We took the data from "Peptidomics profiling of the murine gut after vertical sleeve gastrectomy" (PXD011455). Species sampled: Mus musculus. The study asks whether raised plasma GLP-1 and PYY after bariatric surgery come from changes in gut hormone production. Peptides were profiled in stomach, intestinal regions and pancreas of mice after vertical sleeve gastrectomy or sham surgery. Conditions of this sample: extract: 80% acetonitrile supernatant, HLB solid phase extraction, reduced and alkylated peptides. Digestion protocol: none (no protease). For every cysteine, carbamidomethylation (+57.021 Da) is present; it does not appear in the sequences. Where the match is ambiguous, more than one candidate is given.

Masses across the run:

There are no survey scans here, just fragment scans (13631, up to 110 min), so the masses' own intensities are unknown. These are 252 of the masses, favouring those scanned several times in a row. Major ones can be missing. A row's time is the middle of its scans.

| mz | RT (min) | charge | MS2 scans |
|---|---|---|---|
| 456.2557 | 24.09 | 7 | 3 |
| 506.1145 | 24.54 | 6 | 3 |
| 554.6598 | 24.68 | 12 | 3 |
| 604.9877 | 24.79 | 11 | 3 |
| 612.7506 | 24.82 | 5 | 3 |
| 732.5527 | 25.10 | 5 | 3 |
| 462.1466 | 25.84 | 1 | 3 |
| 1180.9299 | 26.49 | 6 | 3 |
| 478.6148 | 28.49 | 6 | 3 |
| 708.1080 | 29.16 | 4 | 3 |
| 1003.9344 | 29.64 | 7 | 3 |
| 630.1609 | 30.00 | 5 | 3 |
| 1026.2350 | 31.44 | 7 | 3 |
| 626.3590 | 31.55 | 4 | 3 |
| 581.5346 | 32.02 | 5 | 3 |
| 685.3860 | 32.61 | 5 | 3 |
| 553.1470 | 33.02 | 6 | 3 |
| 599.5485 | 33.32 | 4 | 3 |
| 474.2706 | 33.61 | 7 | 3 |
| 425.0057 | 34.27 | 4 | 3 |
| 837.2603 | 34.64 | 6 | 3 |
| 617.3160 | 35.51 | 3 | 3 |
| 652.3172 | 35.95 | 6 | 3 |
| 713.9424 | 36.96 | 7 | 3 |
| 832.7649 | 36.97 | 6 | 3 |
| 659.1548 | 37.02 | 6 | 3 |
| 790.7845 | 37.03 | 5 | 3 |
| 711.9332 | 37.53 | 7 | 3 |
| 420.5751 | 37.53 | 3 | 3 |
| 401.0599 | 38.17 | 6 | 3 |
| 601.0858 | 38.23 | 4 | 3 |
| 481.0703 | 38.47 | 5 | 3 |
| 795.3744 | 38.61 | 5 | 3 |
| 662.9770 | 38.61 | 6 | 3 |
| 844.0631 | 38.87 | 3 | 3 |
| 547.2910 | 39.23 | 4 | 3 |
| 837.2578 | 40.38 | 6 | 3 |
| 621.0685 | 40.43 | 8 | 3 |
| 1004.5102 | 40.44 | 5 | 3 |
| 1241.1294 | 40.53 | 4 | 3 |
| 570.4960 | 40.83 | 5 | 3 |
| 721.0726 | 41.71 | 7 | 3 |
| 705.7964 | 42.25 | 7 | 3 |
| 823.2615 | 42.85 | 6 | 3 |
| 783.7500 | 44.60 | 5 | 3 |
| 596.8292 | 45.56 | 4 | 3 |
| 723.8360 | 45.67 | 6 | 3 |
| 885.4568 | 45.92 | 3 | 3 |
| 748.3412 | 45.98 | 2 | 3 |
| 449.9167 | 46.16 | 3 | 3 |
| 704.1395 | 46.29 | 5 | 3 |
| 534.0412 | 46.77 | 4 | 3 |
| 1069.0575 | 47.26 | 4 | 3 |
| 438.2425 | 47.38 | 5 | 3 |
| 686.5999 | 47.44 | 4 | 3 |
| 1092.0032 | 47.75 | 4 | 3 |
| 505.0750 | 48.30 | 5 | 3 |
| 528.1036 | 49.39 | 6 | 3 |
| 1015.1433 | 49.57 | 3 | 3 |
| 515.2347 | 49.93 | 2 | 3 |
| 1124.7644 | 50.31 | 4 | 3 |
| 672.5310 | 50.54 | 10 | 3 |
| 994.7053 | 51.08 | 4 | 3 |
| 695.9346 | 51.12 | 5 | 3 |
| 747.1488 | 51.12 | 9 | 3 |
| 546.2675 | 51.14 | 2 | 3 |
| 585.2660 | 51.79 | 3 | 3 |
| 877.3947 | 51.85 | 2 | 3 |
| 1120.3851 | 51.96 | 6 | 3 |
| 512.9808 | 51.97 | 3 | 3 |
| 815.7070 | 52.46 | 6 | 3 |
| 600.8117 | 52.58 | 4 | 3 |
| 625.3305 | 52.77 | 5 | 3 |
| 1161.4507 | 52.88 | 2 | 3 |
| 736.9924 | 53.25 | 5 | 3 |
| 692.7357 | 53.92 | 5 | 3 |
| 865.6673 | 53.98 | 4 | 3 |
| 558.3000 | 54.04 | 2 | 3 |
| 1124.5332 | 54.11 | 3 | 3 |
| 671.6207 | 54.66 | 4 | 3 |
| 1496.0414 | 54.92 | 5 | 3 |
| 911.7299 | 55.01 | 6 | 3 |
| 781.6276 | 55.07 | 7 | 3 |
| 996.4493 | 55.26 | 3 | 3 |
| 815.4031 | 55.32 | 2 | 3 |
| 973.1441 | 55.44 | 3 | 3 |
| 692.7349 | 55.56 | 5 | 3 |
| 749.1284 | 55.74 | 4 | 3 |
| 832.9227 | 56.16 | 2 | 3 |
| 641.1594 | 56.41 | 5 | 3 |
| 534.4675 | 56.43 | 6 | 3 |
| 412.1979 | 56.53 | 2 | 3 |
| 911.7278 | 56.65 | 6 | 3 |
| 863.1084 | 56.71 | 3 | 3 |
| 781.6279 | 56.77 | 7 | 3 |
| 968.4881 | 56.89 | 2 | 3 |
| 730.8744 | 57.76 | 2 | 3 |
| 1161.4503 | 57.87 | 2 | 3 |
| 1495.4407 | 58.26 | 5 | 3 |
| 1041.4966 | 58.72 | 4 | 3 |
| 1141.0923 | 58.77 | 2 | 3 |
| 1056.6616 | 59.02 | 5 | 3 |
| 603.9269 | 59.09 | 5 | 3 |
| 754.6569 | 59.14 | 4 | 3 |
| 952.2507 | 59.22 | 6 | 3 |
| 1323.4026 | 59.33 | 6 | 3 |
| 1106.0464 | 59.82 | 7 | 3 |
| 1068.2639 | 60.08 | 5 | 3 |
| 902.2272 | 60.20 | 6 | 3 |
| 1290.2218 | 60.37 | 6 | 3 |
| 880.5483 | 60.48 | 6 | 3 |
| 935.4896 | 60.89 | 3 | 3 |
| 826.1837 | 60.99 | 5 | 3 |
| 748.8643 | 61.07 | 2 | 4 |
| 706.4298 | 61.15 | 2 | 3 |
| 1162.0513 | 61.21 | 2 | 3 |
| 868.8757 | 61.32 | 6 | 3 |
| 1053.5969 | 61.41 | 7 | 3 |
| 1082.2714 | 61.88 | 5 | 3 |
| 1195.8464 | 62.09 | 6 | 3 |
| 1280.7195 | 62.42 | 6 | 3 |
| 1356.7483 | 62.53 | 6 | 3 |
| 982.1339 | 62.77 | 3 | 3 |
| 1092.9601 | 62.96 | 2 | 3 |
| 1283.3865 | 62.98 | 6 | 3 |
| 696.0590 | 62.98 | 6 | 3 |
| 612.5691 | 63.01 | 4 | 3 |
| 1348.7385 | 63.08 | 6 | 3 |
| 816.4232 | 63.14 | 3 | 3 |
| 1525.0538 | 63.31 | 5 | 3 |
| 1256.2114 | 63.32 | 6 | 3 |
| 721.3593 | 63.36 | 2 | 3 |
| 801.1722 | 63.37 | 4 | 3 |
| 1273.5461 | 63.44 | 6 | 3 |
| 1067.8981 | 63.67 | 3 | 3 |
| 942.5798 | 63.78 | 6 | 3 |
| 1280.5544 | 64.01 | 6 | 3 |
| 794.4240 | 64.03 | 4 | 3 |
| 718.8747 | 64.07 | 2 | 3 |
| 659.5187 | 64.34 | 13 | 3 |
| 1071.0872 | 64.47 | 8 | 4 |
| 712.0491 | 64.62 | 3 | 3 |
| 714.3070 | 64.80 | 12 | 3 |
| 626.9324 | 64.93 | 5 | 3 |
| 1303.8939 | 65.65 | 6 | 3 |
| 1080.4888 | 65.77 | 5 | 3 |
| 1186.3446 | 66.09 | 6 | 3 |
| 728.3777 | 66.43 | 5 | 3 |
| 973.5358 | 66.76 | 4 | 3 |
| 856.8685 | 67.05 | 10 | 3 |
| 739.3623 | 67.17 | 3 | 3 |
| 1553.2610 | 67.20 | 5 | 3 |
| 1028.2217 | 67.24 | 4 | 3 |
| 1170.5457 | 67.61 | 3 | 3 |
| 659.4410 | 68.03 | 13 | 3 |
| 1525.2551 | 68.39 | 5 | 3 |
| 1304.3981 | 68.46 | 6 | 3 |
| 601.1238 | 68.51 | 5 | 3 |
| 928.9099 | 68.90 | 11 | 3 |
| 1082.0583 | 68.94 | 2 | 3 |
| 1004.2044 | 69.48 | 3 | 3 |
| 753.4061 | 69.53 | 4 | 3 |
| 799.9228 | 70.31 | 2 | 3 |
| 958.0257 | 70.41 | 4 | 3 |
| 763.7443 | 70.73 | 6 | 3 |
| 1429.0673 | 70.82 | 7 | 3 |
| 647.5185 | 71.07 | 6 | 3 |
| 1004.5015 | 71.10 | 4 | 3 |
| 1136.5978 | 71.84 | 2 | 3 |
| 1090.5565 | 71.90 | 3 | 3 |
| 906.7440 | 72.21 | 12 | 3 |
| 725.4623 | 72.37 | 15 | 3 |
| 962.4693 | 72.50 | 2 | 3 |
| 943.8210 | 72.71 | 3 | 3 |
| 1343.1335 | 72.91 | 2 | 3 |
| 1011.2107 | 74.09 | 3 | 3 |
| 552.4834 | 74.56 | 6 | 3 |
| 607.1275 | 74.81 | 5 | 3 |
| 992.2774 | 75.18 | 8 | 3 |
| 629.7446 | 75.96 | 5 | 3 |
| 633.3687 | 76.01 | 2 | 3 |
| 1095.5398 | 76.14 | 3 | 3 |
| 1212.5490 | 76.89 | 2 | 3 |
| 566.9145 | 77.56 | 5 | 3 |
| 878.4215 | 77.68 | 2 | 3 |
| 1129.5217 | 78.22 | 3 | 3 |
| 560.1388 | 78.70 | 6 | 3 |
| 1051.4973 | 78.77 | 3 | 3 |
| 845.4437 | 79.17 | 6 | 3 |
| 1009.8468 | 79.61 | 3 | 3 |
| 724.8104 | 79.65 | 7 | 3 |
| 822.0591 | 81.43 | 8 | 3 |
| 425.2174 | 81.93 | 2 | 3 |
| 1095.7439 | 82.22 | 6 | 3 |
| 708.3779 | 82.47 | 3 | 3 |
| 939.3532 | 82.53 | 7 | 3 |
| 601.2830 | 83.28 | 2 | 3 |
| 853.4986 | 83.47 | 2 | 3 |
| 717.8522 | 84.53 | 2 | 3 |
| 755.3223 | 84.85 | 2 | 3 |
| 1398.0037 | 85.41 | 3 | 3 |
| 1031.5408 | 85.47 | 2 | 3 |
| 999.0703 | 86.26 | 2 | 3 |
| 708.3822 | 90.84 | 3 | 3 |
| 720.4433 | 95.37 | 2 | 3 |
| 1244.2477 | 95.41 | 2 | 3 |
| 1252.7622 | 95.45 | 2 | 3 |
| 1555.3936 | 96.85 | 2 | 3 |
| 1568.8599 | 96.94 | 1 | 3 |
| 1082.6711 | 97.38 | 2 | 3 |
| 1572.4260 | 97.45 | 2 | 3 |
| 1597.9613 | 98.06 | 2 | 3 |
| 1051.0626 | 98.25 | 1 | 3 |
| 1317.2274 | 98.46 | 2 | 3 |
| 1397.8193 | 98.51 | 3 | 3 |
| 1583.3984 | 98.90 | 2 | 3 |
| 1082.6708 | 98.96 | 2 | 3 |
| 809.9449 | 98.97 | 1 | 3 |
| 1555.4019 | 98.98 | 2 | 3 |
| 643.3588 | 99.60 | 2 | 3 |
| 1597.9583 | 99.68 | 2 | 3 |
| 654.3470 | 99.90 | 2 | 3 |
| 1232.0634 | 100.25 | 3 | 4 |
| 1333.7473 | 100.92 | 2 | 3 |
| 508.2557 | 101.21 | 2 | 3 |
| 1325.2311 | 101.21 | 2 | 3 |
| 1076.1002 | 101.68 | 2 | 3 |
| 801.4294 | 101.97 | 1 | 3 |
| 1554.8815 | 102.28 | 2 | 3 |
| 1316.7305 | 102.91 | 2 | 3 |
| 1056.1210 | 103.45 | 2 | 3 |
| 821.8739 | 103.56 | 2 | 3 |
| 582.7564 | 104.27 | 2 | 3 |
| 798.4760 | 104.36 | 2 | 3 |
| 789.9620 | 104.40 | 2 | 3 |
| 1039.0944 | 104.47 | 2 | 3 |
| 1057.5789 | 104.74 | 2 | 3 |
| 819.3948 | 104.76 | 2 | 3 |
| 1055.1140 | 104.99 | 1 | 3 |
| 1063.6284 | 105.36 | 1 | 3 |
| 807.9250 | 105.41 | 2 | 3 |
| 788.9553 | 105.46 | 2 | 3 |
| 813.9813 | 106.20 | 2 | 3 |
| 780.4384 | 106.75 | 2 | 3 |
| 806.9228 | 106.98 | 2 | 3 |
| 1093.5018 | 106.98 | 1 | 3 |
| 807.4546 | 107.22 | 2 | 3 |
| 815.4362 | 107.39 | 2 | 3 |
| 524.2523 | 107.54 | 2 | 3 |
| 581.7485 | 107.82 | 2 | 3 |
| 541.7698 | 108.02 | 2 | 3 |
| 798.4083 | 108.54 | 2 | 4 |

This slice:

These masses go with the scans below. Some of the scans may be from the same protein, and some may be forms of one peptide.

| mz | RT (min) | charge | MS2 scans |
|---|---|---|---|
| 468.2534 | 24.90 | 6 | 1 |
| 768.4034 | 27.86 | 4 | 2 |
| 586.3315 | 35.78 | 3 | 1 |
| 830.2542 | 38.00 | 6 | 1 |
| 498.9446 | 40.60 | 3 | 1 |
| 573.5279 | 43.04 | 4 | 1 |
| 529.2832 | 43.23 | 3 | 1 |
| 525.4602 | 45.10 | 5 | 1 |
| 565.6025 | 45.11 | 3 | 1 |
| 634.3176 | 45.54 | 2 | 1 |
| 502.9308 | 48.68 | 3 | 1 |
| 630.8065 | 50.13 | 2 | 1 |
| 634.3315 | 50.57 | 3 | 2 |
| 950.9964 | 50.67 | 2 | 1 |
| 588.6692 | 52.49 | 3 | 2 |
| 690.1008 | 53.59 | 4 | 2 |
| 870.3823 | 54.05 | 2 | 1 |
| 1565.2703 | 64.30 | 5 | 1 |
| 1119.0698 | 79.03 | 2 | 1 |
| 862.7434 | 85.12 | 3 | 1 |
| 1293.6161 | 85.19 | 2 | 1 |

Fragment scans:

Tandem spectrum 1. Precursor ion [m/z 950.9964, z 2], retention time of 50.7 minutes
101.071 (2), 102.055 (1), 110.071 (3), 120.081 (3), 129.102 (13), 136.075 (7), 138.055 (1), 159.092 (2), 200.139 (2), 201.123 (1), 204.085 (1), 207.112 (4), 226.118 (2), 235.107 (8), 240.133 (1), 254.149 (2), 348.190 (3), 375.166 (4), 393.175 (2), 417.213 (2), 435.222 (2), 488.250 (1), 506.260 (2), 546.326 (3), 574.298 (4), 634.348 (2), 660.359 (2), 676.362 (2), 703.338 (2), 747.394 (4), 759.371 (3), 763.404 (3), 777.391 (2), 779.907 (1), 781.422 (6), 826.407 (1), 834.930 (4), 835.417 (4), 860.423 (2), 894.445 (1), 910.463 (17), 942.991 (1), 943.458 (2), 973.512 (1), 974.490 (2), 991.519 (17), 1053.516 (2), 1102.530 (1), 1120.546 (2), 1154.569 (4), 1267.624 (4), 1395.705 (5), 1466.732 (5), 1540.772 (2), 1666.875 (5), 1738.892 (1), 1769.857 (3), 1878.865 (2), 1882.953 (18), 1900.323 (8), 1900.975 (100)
Ranking:
1) YALSAKFEPFSNKGQTL: 99%
Protein: Calreticulin (Calr, P14211)
Fragment matches: y5 (546.326); y6 (660.359); y7 (747.394); y9 (991.519); y10 (1120.546); y11 (1267.624); y12 (1395.705); y14(2+) (777.391); y15 (1666.875); b2 (235.107); b3 (348.190); b4 (435.222); b5 (506.260); b6 (634.348); b7 (781.422); b8 (910.463); b10 (1154.569); b14 (1540.772); b15(2+) (834.930); b16 (1769.857); y9-H2O (973.512); y9-NH3 (974.490); b4-H2O (417.213); b5-H2O (488.250); b7-H2O (763.404); b13-NH3 (1466.732); b15-NH3(2+) (826.407); a2 (207.112); p (1900.975); internal PFSNK (574.298); immonium Q (101.071); immonium E (102.055); immonium F (120.081); immonium Y (136.075)

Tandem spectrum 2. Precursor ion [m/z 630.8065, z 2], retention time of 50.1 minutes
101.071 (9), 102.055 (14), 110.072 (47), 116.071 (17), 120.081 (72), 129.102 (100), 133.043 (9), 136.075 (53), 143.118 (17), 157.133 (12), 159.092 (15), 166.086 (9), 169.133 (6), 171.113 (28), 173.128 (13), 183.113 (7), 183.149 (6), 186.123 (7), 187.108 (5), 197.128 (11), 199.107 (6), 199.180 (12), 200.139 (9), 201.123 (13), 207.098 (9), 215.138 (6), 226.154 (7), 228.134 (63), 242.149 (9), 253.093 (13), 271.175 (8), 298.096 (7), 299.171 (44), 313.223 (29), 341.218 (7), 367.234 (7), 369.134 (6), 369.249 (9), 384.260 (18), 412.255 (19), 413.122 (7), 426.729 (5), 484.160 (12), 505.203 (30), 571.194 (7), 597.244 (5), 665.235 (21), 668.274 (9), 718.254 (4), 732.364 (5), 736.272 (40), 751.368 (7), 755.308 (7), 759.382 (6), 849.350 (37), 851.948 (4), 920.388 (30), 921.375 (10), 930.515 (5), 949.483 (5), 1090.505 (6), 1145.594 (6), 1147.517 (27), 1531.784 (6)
Ranking:
1) IGGLAIACHDSF: 99%
Protein: Protein S100-A11 (S100a11, P50543)
Fragment matches: y1 (166.086); y4 (505.203); y5 (665.235); y6 (736.272); y7 (849.350); y8 (920.388); y10 (1090.505); y11 (1147.517); b2 (171.113); b3 (228.134); b4 (341.218); b5 (412.255); y6-H2O (718.254); a2 (143.118); a3 (200.139); a4 (313.223); a5 (384.260); internal GLA (242.149); internal HD (253.093); internal CH (298.096); internal GGLA (299.171); internal ACH (369.134); internal LAIA (369.249); internal CHD (413.122); internal ACHD (484.160); immonium H (110.072); immonium F (120.081); immonium C(cam) (133.043)

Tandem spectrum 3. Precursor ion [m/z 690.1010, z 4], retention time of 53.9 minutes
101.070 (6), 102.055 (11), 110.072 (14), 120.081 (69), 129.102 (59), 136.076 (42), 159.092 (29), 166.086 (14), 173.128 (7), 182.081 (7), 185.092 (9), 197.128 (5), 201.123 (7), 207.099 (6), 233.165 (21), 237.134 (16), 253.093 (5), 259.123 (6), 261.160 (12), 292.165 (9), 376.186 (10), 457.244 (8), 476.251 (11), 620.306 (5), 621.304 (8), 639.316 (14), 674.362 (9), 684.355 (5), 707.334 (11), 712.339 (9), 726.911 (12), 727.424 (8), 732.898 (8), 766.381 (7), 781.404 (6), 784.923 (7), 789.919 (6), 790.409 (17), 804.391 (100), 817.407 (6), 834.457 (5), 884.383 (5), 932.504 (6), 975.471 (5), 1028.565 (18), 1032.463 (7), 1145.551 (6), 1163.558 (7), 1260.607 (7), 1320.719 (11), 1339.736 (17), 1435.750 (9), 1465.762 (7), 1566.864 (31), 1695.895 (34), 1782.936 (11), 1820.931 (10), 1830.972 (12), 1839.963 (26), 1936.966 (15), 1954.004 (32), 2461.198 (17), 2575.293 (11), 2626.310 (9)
Ranking:
1) FLDPSGKVRPEIINESGNPSYKYF: 99%
Protein: Thioredoxin domain-containing protein 12 (Txndc12, Q9CQU0)
Fragment matches: y1 (166.086); y3 (457.244); y4 (620.306); y5 (707.334); y6 (804.391); y13(2+) (766.381); b2 (261.160); b3 (376.186); b12 (1339.736); b13(2+) (726.911); b14 (1566.864); b15 (1695.895); b16 (1782.936); b17 (1839.963); b18 (1954.004); b19(3+) (684.355); b18-NH3 (1936.966); b23-NH3 (2575.293); a2 (233.165); internal PS (185.092); internal YK (292.165); internal PSYK (476.251); internal PSYKY (639.316); immonium E (102.055); immonium F (120.081); immonium Y (136.076)

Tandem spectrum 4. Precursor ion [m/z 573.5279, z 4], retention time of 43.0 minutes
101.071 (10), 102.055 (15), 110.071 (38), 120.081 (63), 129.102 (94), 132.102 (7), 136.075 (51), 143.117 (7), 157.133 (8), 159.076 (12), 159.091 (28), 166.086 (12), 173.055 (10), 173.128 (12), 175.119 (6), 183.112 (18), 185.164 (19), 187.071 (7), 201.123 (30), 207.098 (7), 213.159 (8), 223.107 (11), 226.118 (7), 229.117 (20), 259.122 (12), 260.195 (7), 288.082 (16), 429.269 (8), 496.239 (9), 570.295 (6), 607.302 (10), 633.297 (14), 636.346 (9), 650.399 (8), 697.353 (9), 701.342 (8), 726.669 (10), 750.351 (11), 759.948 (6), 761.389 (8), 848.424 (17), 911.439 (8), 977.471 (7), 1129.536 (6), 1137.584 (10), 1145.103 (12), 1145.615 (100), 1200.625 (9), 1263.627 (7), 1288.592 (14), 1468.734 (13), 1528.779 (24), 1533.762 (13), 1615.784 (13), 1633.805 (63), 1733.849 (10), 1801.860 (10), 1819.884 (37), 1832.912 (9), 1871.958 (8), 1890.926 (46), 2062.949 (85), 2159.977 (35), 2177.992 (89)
Ranking:
1) LDGDAWTNRWVESKHKSDF: 99%
Protein: Calreticulin (Calr, P14211)
Fragment matches: y1 (166.086); y4 (496.239); y5 (633.297); y6 (761.389); y7 (848.424); y8 (977.471); y13 (1633.805); y14 (1819.884); y14(3+) (607.302); y15 (1890.926); y18 (2177.992); y18(3+) (726.669); b2 (229.117); y11-NH3(2+) (701.342); y13-H2O (1615.784); y14-H2O (1801.860); y18-H2O (2159.977); a2 (201.123); internal DA-CO (159.076); internal DG (173.055); internal DA (187.071); internal DGD (288.082); immonium E (102.055); immonium H (110.071); immonium F (120.081); immonium W (159.091)

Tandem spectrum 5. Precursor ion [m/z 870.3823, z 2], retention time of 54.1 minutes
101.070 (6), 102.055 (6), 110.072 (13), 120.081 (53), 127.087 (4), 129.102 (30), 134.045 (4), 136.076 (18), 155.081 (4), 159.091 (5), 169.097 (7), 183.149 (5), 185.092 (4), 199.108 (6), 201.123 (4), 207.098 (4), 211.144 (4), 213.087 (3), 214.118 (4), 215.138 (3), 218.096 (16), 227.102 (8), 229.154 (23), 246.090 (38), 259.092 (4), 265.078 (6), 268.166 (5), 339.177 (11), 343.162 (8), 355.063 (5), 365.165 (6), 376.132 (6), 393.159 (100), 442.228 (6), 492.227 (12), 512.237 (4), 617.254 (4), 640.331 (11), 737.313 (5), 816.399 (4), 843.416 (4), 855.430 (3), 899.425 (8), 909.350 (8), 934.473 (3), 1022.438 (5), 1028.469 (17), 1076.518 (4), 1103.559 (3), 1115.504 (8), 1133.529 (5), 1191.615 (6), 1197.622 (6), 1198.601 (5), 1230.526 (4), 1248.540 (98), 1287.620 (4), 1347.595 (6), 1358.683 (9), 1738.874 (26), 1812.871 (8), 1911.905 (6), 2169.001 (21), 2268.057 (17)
Ranking:
1) NMFVPEIGDKCVESD: 99%
Protein: Odorant-binding protein 2a (Obp2a, Q8K1H9)
Fragment matches: y1 (134.045); y6 (737.313); y9 (1022.438); y11 (1248.540); b2 (246.090); b3 (393.159); b4 (492.227); y11-H2O (1230.526); b3-NH3 (376.132); a2 (218.096); a3 (365.165); internal PE-CO (199.108); internal PE (227.102); internal PEIGD (512.237); internal PEIGDK (640.331); immonium E (102.055); immonium F (120.081)

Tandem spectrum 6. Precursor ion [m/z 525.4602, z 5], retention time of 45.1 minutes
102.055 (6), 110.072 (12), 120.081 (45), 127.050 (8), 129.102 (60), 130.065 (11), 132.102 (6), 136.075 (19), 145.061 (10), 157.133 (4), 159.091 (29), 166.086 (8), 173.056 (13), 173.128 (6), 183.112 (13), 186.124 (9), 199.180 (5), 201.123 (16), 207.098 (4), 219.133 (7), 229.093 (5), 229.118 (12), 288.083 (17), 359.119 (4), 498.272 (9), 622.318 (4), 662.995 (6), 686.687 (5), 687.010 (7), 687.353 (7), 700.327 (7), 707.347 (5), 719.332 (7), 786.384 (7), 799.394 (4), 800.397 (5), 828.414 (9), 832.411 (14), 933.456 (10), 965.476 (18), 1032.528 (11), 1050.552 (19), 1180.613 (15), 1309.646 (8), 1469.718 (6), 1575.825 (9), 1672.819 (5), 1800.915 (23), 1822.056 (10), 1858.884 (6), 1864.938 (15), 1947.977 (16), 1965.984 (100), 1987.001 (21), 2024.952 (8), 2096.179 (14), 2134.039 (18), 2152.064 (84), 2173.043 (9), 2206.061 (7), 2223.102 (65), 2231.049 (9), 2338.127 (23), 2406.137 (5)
Compared with scan 4, this peptide measures about 332.18 Da heavier. Recurring here: that scan's b2 and y1. Moved by the same mass: scan 4's y4 to 828.414 (y7 here), y5 to 965.476 (y8 here), y7 to 1180.613 (y10 here), y8 to 1309.646 (y11 here), y13 to 1965.984 (y16 here).
Ranking:
1) LDGDAWTNRWVESKHKSDFGKF: 99%
Protein: Calreticulin (Calr, P14211)
Fragment matches: y1 (166.086); y4 (498.272); y6 (700.327); y7 (828.414); y8 (965.476); y10 (1180.613); y11 (1309.646); y15 (1864.938); y15(3+) (622.318); y16 (1965.984); y17 (2152.064); y18 (2223.102); y19 (2338.127); b2 (229.118); y16-H2O (1947.977); y17-H2O (2134.039); y18-NH3 (2206.061); a2 (201.123); internal DG-CO (145.061); internal DG (173.056); internal GK (186.124); internal DGD (288.083); internal DGDA (359.119); immonium E (102.055); immonium H (110.072); immonium F (120.081); immonium W (159.091)

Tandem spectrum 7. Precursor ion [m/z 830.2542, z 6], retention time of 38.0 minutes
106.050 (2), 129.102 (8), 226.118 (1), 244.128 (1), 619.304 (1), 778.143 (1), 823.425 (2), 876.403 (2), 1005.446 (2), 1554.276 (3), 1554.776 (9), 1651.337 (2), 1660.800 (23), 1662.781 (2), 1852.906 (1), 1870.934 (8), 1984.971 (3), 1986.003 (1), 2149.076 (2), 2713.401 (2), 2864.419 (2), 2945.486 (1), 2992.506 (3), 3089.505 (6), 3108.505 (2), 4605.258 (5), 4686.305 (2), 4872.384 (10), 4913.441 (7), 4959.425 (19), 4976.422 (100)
Ranking: not identified

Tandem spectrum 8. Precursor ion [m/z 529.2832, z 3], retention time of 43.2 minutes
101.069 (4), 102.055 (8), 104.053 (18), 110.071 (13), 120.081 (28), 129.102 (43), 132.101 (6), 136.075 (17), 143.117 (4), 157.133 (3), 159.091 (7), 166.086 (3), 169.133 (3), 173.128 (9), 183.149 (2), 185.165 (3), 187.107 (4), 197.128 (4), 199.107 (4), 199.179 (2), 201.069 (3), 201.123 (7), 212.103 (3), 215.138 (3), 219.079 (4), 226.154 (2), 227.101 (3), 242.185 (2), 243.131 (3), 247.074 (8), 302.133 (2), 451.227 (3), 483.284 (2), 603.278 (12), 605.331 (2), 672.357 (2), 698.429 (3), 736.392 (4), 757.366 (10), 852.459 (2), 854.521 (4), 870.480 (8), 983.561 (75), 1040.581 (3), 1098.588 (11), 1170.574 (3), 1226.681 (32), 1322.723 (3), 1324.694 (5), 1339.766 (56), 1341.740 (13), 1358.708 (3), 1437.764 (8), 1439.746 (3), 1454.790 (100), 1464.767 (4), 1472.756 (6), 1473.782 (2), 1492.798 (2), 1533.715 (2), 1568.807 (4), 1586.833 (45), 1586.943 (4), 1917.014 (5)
Ranking:
1) MDLKDERPRALEL: 99%
Protein: Serum paraoxonase/arylesterase 2 (Pon2, Q62086)
Fragment matches: y1 (132.101); y7 (854.521); y8 (983.561); y9 (1098.588); y10 (1226.681); y11 (1339.766); y12 (1454.790); b2 (247.074); b5 (603.278); y2-H2O (243.131); y8-H2O(2+) (483.284); y10-NH3(2+) (605.331); y12-NH3 (1437.764); a2 (219.079); internal LK (242.185); immonium E (102.055); immonium M (104.053)

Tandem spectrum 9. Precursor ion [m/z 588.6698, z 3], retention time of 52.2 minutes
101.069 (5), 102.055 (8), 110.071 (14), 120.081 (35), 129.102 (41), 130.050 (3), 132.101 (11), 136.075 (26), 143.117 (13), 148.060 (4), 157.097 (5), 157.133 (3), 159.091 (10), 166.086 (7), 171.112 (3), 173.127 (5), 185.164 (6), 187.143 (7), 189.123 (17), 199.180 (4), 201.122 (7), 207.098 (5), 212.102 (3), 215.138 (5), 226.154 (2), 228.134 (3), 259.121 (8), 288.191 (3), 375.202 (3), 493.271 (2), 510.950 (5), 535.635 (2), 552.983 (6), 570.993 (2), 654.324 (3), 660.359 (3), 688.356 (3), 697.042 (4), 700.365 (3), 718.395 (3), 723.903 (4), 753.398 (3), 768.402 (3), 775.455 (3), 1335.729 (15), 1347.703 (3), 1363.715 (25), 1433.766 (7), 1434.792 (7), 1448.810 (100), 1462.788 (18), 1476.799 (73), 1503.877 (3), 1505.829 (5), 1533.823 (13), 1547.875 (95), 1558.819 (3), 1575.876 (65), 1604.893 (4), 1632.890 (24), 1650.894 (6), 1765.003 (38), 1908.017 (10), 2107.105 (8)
Ranking:
1) (pyro)-QQASERRLKPWLVGL: 80%
Protein: Small integral membrane protein 24 (Smim24, Q0VG18), if the peptide is right
Fragment matches: y1 (132.101); y2 (189.123); y3 (288.191); b11 (1363.715); b12 (1476.799); b13 (1575.876); b14 (1632.890); y2-H2O (171.112); a2 (212.102); a11 (1335.729); a12 (1448.810); a13 (1547.875); a14 (1604.893); immonium Q (101.069); immonium E (102.055); immonium W (159.091)

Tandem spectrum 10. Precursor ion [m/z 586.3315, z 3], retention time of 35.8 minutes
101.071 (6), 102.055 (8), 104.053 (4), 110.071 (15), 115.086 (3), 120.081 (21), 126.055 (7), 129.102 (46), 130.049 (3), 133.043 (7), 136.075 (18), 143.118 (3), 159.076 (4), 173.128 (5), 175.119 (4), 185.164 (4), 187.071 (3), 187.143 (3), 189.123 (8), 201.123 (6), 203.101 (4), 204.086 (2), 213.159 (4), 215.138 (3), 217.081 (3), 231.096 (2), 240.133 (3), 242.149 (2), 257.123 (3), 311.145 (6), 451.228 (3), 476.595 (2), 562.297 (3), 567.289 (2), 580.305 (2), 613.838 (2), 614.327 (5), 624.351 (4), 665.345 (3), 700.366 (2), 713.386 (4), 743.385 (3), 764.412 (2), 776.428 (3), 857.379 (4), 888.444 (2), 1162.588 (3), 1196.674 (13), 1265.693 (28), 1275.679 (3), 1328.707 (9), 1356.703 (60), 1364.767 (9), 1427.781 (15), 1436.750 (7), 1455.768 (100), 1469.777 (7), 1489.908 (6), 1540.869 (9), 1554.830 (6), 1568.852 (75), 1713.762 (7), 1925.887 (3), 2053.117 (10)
Ranking:
1) RAEEKIKGVGGACVLVA: 80%
Protein: Large ribosomal subunit protein uL15 (Rpl27a, P14115), if the peptide is right
Fragment matches: y2 (189.123); b5 (614.327); b12 (1196.674); b13 (1356.703); b14 (1455.768); b15 (1568.852); a13 (1328.707); a14 (1427.781); internal VL-CO (185.164); internal VL (213.159); immonium E (102.055); immonium C(cam) (133.043)

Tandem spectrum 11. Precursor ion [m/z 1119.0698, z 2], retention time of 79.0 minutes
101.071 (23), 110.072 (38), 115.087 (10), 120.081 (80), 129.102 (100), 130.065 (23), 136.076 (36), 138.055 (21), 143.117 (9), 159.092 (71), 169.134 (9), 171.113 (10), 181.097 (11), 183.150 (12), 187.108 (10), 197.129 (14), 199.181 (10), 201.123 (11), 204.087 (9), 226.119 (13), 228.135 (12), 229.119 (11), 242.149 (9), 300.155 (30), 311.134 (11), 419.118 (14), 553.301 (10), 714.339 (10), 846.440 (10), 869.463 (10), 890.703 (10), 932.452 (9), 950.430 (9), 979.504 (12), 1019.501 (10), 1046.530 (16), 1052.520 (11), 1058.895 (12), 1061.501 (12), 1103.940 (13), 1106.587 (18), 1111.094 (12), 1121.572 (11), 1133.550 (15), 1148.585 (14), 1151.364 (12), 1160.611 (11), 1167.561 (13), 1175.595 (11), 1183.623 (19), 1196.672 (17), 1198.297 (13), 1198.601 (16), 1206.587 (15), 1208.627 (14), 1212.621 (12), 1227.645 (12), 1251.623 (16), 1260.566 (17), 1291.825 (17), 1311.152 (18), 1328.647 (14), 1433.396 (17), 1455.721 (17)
Ranking: no peptide assigned

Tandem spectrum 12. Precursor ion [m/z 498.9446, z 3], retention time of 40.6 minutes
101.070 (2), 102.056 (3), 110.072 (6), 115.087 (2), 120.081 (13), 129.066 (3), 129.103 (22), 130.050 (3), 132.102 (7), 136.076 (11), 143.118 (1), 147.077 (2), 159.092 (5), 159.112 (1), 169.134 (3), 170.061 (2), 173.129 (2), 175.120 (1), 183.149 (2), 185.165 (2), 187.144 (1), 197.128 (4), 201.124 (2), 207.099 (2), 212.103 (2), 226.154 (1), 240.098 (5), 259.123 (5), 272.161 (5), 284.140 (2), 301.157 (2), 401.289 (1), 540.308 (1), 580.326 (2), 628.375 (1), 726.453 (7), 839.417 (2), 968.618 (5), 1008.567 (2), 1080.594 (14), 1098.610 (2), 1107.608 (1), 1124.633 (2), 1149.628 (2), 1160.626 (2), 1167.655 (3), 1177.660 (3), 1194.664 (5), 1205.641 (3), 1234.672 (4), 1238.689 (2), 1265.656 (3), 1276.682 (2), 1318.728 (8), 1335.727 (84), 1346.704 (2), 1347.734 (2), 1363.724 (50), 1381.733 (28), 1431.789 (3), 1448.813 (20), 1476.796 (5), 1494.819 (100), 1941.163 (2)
Ranking:
1) (pyro)-QQASERRLKPWL: 99%
Protein: Small integral membrane protein 24 (Smim24, Q0VG18)
Fragment matches: y1 (132.102); y7 (968.618); y10(2+) (628.375); b2 (240.098); b7 (839.417); b9 (1080.594); b10 (1177.660); b11 (1363.724); y9-NH3 (1167.655); y10-NH3 (1238.689); b10-NH3 (1160.626); b10-H2O(2+) (580.326); b11-NH3 (1346.704); a2 (212.103); a11 (1335.727); p (1494.819); immonium E (102.056); immonium W (159.092)

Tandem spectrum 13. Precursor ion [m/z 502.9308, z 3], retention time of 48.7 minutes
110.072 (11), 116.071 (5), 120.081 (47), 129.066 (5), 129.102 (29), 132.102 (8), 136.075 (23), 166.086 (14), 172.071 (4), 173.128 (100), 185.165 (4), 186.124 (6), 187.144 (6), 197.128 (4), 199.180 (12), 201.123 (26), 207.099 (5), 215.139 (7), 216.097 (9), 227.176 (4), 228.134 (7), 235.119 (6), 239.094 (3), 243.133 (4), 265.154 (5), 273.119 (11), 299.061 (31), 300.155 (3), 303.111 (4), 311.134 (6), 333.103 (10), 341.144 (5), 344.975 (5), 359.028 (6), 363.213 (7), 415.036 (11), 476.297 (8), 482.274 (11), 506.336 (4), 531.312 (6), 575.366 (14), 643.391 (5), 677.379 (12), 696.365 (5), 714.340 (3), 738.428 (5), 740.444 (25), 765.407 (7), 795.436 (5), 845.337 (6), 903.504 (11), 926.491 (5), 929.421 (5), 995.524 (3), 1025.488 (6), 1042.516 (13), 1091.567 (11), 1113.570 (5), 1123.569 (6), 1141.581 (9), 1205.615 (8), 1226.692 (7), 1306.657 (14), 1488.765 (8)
Ranking:
1) SLTNGMYPHKLVF: 99%
Protein: Large ribosomal subunit protein eL6 (Rpl6, P47911)
Fragment matches: y1 (166.086); y2 (265.154); y4 (506.336); y5 (643.391); y6 (740.444); y7 (903.504); y9 (1091.567); y10 (1205.615); y11 (1306.657); b2 (201.123); a2 (173.128); internal NG (172.071); internal LT-CO (187.144); internal LT-H2O (197.128); internal LT (215.139); internal TN (216.097); internal PH (235.119); internal TNG (273.119); internal NGM (303.111); internal PHK (363.213); internal PHKL (476.297); internal PHKLV (575.366); immonium H (110.072); immonium F (120.081); immonium Y (136.075)

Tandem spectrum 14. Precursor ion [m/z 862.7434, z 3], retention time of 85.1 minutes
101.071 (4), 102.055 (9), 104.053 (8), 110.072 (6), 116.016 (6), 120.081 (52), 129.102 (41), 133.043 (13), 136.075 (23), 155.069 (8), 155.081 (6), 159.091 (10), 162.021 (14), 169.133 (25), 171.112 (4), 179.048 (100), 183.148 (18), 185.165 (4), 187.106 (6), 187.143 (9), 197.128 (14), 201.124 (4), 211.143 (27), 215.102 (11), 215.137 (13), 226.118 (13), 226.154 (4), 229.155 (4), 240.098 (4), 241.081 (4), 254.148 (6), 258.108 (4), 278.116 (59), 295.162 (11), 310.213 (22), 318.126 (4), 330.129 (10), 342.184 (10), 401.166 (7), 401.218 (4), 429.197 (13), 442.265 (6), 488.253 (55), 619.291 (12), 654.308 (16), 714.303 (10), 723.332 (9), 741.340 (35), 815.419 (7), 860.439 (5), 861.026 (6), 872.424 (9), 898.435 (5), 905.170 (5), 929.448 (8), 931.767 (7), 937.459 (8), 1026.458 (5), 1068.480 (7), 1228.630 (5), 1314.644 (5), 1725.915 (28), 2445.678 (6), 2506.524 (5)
Ranking:
1) VDVDPQSPVMQEEIFGPVMPIVC: 90%
Protein: Aldehyde dehydrogenase, dimeric NADP-preferring (Aldh3a1, P47739)
Fragment matches: y1 (179.048); y2 (278.116); y4 (488.253); y5 (619.291); y7 (815.419); b2 (215.102); b4 (429.197); b6 (654.308); b7 (741.340); b9 (937.459); b7-H2O (723.332); a2 (187.106); internal GP (155.081); internal PV-CO (169.133); internal PI-CO (183.148); internal PV (197.128); internal PI (211.143); internal PQ (226.118); internal QE-H2O (240.098); internal GPV (254.148); internal QE (258.108); internal PIV (310.213); internal DVD (330.129); internal MPI (342.184); internal FGPV (401.218); immonium Q (101.071); immonium E (102.055); immonium M (104.053); immonium F (120.081); immonium C(cam) (133.043)

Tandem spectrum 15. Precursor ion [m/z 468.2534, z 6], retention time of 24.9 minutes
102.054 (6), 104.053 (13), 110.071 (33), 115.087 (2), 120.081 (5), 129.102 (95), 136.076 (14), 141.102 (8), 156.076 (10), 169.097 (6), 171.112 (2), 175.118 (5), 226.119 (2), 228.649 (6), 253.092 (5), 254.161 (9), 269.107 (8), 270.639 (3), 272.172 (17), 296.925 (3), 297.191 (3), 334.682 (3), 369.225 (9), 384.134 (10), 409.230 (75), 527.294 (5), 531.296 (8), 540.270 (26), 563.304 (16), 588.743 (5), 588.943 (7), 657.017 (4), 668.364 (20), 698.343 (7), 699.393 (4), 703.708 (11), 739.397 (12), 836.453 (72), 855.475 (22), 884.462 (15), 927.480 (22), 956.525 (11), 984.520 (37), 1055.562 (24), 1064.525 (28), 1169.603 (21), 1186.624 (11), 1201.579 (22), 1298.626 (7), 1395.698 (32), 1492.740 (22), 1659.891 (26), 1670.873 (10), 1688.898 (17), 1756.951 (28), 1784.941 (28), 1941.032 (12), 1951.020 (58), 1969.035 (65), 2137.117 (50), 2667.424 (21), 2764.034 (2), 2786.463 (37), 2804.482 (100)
Ranking:
1) VRSLRNEEANKARYPPSPAKMPRH: 99%
Protein: Aldehyde dehydrogenase, dimeric NADP-preferring (Aldh3a1, P47739)
Fragment matches: y1 (156.076); y3 (409.230); y4 (540.270); y4(2+) (270.639); y5 (668.364); y5(2+) (334.682); y6 (739.397); y7 (836.453); b4(2+) (228.649); b7 (855.475); b8 (984.520); b9 (1055.562); b10 (1169.603); b14(3+) (563.304); b15 (1784.941); b17 (1969.035); b17(3+) (657.017); b19 (2137.117); b2-NH3(2+) (120.081); b14-NH3 (1670.873); b15-NH3(2+) (884.462); b17-H2O (1951.020); a8 (956.525); a15 (1756.951); a17 (1941.032); p (2804.482); internal PA-CO (141.102); internal PA (169.097); internal PR (254.161); internal PAK (297.191); immonium E (102.054); immonium M (104.053); immonium H (110.071); immonium Y (136.076)

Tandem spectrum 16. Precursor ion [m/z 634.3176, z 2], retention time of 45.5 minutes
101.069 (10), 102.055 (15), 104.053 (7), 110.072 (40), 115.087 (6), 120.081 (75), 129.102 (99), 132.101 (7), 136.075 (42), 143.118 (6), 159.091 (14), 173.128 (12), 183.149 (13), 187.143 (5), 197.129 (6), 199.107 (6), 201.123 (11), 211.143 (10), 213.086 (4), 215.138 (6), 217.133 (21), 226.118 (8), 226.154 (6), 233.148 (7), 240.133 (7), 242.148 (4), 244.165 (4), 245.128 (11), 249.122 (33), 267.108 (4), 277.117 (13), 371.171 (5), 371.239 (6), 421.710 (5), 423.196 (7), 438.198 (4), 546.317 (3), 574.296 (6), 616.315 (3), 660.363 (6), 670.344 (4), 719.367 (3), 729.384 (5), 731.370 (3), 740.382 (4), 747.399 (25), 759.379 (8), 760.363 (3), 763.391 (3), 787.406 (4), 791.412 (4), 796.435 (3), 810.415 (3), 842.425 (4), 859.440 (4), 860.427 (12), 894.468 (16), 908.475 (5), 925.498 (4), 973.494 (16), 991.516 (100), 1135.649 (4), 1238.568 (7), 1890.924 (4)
Compared with scan 1, the neutral mass is about 633.36 Da lighter. Recurring here: that scan's y5, y6, y7 and y9.
Ranking:
1) FEPFSNKGQTL: 99%
Protein: Calreticulin (Calr, P14211)
Fragment matches: y1 (132.101); y2 (233.148); y5 (546.317); y6 (660.363); y7 (747.399); y8 (894.468); y9 (991.516); b2 (277.117); y2-H2O (215.138); y7-H2O (729.384); y9-H2O (973.494); a2 (249.122); internal PFSNK (574.296); immonium Q (101.069); immonium E (102.055); immonium F (120.081)

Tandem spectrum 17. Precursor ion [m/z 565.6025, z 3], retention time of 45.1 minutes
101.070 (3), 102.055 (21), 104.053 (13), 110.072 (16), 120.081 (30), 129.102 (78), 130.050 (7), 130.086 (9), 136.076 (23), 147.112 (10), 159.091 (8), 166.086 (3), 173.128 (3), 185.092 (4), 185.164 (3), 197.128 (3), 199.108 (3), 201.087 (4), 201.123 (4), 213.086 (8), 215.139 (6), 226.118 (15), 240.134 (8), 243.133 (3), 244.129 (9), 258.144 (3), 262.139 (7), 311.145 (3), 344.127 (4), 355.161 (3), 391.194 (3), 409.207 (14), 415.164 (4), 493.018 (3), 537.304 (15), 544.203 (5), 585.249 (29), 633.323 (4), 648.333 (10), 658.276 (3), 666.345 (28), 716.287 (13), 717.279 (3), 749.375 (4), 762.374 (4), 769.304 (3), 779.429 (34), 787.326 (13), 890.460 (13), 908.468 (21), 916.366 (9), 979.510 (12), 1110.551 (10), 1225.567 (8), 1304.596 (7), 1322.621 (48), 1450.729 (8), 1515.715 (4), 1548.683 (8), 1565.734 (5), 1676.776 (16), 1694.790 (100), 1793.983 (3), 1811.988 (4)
Ranking:
1) EEREQDIEDQLYK: 55%
2) EEREQDEIDQLYK: 35%
Protein: E3 ubiquitin-protein ligase TRIM8 (Trim8, Q99PJ2), if the peptide is right
Fragment matches, taking the likeliest candidate: y1 (147.112); y5 (666.345); y7 (908.468); y12 (1565.734); b6 (787.326); b12 (1548.683); y1-H2O (129.102); y1-NH3 (130.086); y5-H2O (648.333); y7-H2O (890.460); b6-H2O (769.304); a1 (102.055); p (1694.790); immonium Q (101.070); immonium Y (136.076)

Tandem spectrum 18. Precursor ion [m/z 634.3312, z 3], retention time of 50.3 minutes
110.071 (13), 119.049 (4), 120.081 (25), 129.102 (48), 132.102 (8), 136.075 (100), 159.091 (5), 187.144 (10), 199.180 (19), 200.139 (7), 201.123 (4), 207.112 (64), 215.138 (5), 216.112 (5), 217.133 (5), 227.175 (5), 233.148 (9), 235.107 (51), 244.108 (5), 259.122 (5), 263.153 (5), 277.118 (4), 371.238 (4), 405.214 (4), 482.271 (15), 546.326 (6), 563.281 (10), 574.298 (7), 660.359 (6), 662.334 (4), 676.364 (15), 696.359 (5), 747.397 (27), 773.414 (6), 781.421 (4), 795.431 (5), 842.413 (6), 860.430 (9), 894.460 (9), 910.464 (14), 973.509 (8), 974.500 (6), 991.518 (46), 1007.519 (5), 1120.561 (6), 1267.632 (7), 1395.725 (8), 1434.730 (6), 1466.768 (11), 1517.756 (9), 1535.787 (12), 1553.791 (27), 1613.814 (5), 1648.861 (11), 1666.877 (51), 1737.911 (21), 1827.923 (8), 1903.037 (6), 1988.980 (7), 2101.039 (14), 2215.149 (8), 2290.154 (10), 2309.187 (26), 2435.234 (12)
Same neutral mass as scan 1, in a different charge state and at about the same time. Shared peaks include that scan's y5, y6, y7, y9, y10, y11, y12 and y15.
Ranking:
1) YALSAKFEPFSNKGQTL: 99%
Protein: Calreticulin (Calr, P14211)
Fragment matches: y1 (132.102); y2 (233.148); y5 (546.326); y6 (660.359); y7 (747.397); y8 (894.460); y9 (991.518); y10 (1120.561); y11 (1267.632); y12 (1395.725); y13 (1466.768); y14 (1553.791); y15 (1666.877); y16 (1737.911); b2 (235.107); b7 (781.421); b8 (910.464); b9 (1007.519); y2-H2O (215.138); y9-H2O (973.509); y9-NH3 (974.500); y14-H2O (1535.787); y15-H2O (1648.861); a2 (207.112); internal AK (200.139); internal LS (201.123); internal FE (277.118); internal KFE (405.214); internal PFSNK (574.298); immonium F (120.081); immonium Y (136.075)

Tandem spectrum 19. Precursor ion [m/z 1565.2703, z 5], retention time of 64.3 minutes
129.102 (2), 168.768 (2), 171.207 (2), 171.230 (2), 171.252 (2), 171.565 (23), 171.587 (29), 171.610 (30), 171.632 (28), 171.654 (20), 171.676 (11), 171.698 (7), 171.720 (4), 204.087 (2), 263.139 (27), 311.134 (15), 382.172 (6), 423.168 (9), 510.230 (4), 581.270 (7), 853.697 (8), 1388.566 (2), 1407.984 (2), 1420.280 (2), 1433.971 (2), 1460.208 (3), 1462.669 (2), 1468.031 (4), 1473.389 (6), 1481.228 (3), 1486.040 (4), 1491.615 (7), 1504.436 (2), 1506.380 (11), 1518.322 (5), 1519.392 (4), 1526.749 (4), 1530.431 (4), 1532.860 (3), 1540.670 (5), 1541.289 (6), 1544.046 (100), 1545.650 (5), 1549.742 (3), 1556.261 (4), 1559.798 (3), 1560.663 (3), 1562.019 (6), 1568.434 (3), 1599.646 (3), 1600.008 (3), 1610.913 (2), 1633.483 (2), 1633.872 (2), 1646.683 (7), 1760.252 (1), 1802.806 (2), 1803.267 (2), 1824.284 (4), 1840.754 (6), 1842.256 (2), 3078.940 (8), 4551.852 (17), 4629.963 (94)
Ranking: unidentified

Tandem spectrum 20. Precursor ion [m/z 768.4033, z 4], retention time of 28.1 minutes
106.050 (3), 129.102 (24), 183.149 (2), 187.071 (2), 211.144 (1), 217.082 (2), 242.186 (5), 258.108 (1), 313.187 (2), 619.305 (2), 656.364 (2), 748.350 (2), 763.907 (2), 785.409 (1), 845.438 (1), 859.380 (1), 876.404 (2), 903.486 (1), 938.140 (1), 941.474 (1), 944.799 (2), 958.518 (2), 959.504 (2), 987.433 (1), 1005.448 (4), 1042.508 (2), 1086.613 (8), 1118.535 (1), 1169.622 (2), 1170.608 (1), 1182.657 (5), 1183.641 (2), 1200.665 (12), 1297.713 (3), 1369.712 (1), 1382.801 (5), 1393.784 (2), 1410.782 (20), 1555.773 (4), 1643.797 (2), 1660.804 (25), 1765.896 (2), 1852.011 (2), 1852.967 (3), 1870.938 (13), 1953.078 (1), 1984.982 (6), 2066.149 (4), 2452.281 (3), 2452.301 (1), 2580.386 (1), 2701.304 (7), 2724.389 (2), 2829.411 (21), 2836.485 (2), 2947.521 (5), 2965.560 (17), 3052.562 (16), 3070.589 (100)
Ranking: no reliable match

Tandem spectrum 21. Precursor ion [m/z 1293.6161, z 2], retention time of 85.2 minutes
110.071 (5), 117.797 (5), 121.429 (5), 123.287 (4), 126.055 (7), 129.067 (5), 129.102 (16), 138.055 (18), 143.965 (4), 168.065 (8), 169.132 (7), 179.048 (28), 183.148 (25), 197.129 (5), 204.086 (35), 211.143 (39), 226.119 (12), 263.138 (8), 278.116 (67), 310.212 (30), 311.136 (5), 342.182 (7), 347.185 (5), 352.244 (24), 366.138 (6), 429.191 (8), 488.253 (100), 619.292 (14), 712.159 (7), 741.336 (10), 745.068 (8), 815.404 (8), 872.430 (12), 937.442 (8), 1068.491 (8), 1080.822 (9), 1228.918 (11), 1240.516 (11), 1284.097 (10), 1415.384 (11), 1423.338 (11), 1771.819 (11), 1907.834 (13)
Same neutral mass as scan 14, at another charge and at about the same time. Recurring here: that scan's b4, b7, b9, y1, y2, y4, y5 and y7.
Ranking:
1) VDVDPQSPVMQEEIFGPVMPIVC: 90%
Protein: Aldehyde dehydrogenase, dimeric NADP-preferring (Aldh3a1, P47739)
Fragment matches: y1 (179.048); y2 (278.116); y4 (488.253); y5 (619.292); y7 (815.404); y8 (872.430); b4 (429.191); b7 (741.336); b9 (937.442); b10 (1068.491); b16 (1771.819); internal PV-CO (169.132); internal PI-CO (183.148); internal PV (197.129); internal PI (211.143); internal PQ (226.119); internal PIV (310.212); internal MPI (342.182)

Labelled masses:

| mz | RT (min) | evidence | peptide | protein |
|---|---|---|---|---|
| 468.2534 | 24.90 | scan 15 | VRSLRNEEANKARYPPSPAKMPRH | Aldh3a1 |
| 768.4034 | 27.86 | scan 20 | unknown | - |
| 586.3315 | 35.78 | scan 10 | RAEEKIKGVGGACVLVA (uncertain) | Rpl27a, if the peptide is right |
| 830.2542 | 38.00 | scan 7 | unknown | - |
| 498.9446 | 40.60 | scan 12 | (pyro)-QQASERRLKPWL | Smim24 |
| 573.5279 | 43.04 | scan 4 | LDGDAWTNRWVESKHKSDF | Calr |
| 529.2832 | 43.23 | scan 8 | MDLKDERPRALEL | Pon2 |
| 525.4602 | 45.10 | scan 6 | LDGDAWTNRWVESKHKSDFGKF | Calr |
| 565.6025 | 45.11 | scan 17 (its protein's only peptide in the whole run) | EEREQDIEDQLYK (uncertain) | Trim8, if the peptide is right (rests on one peptide) |
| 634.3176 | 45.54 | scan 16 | FEPFSNKGQTL | Calr |
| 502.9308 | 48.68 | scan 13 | SLTNGMYPHKLVF | Rpl6 |
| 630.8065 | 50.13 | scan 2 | IGGLAIACHDSF | S100a11 |
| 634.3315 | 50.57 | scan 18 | YALSAKFEPFSNKGQTL | Calr |
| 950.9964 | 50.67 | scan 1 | YALSAKFEPFSNKGQTL | Calr |
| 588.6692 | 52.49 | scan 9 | (pyro)-QQASERRLKPWLVGL (uncertain) | Smim24, if the peptide is right |
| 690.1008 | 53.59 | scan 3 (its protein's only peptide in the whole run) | FLDPSGKVRPEIINESGNPSYKYF | Txndc12 (rests on one peptide) |
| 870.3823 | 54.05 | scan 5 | NMFVPEIGDKCVESD | Obp2a |
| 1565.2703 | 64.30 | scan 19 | unknown | - |
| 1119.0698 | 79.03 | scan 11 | unknown | - |
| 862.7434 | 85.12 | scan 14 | VDVDPQSPVMQEEIFGPVMPIVC | Aldh3a1 |
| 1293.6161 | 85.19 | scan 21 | VDVDPQSPVMQEEIFGPVMPIVC | Aldh3a1 |

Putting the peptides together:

- Scans 1, 4, 6, 16 and 18: 4 peptides of Calreticulin (Calr, P14211). These scans cover residues 28-49 and 75-91 of its 416 residues.
- Scans 14, 15 and 21: 2 peptides of Aldehyde dehydrogenase, dimeric NADP-preferring (Aldh3a1, P47739). These scans cover residues 322-344 and 430-453 of its 453 residues.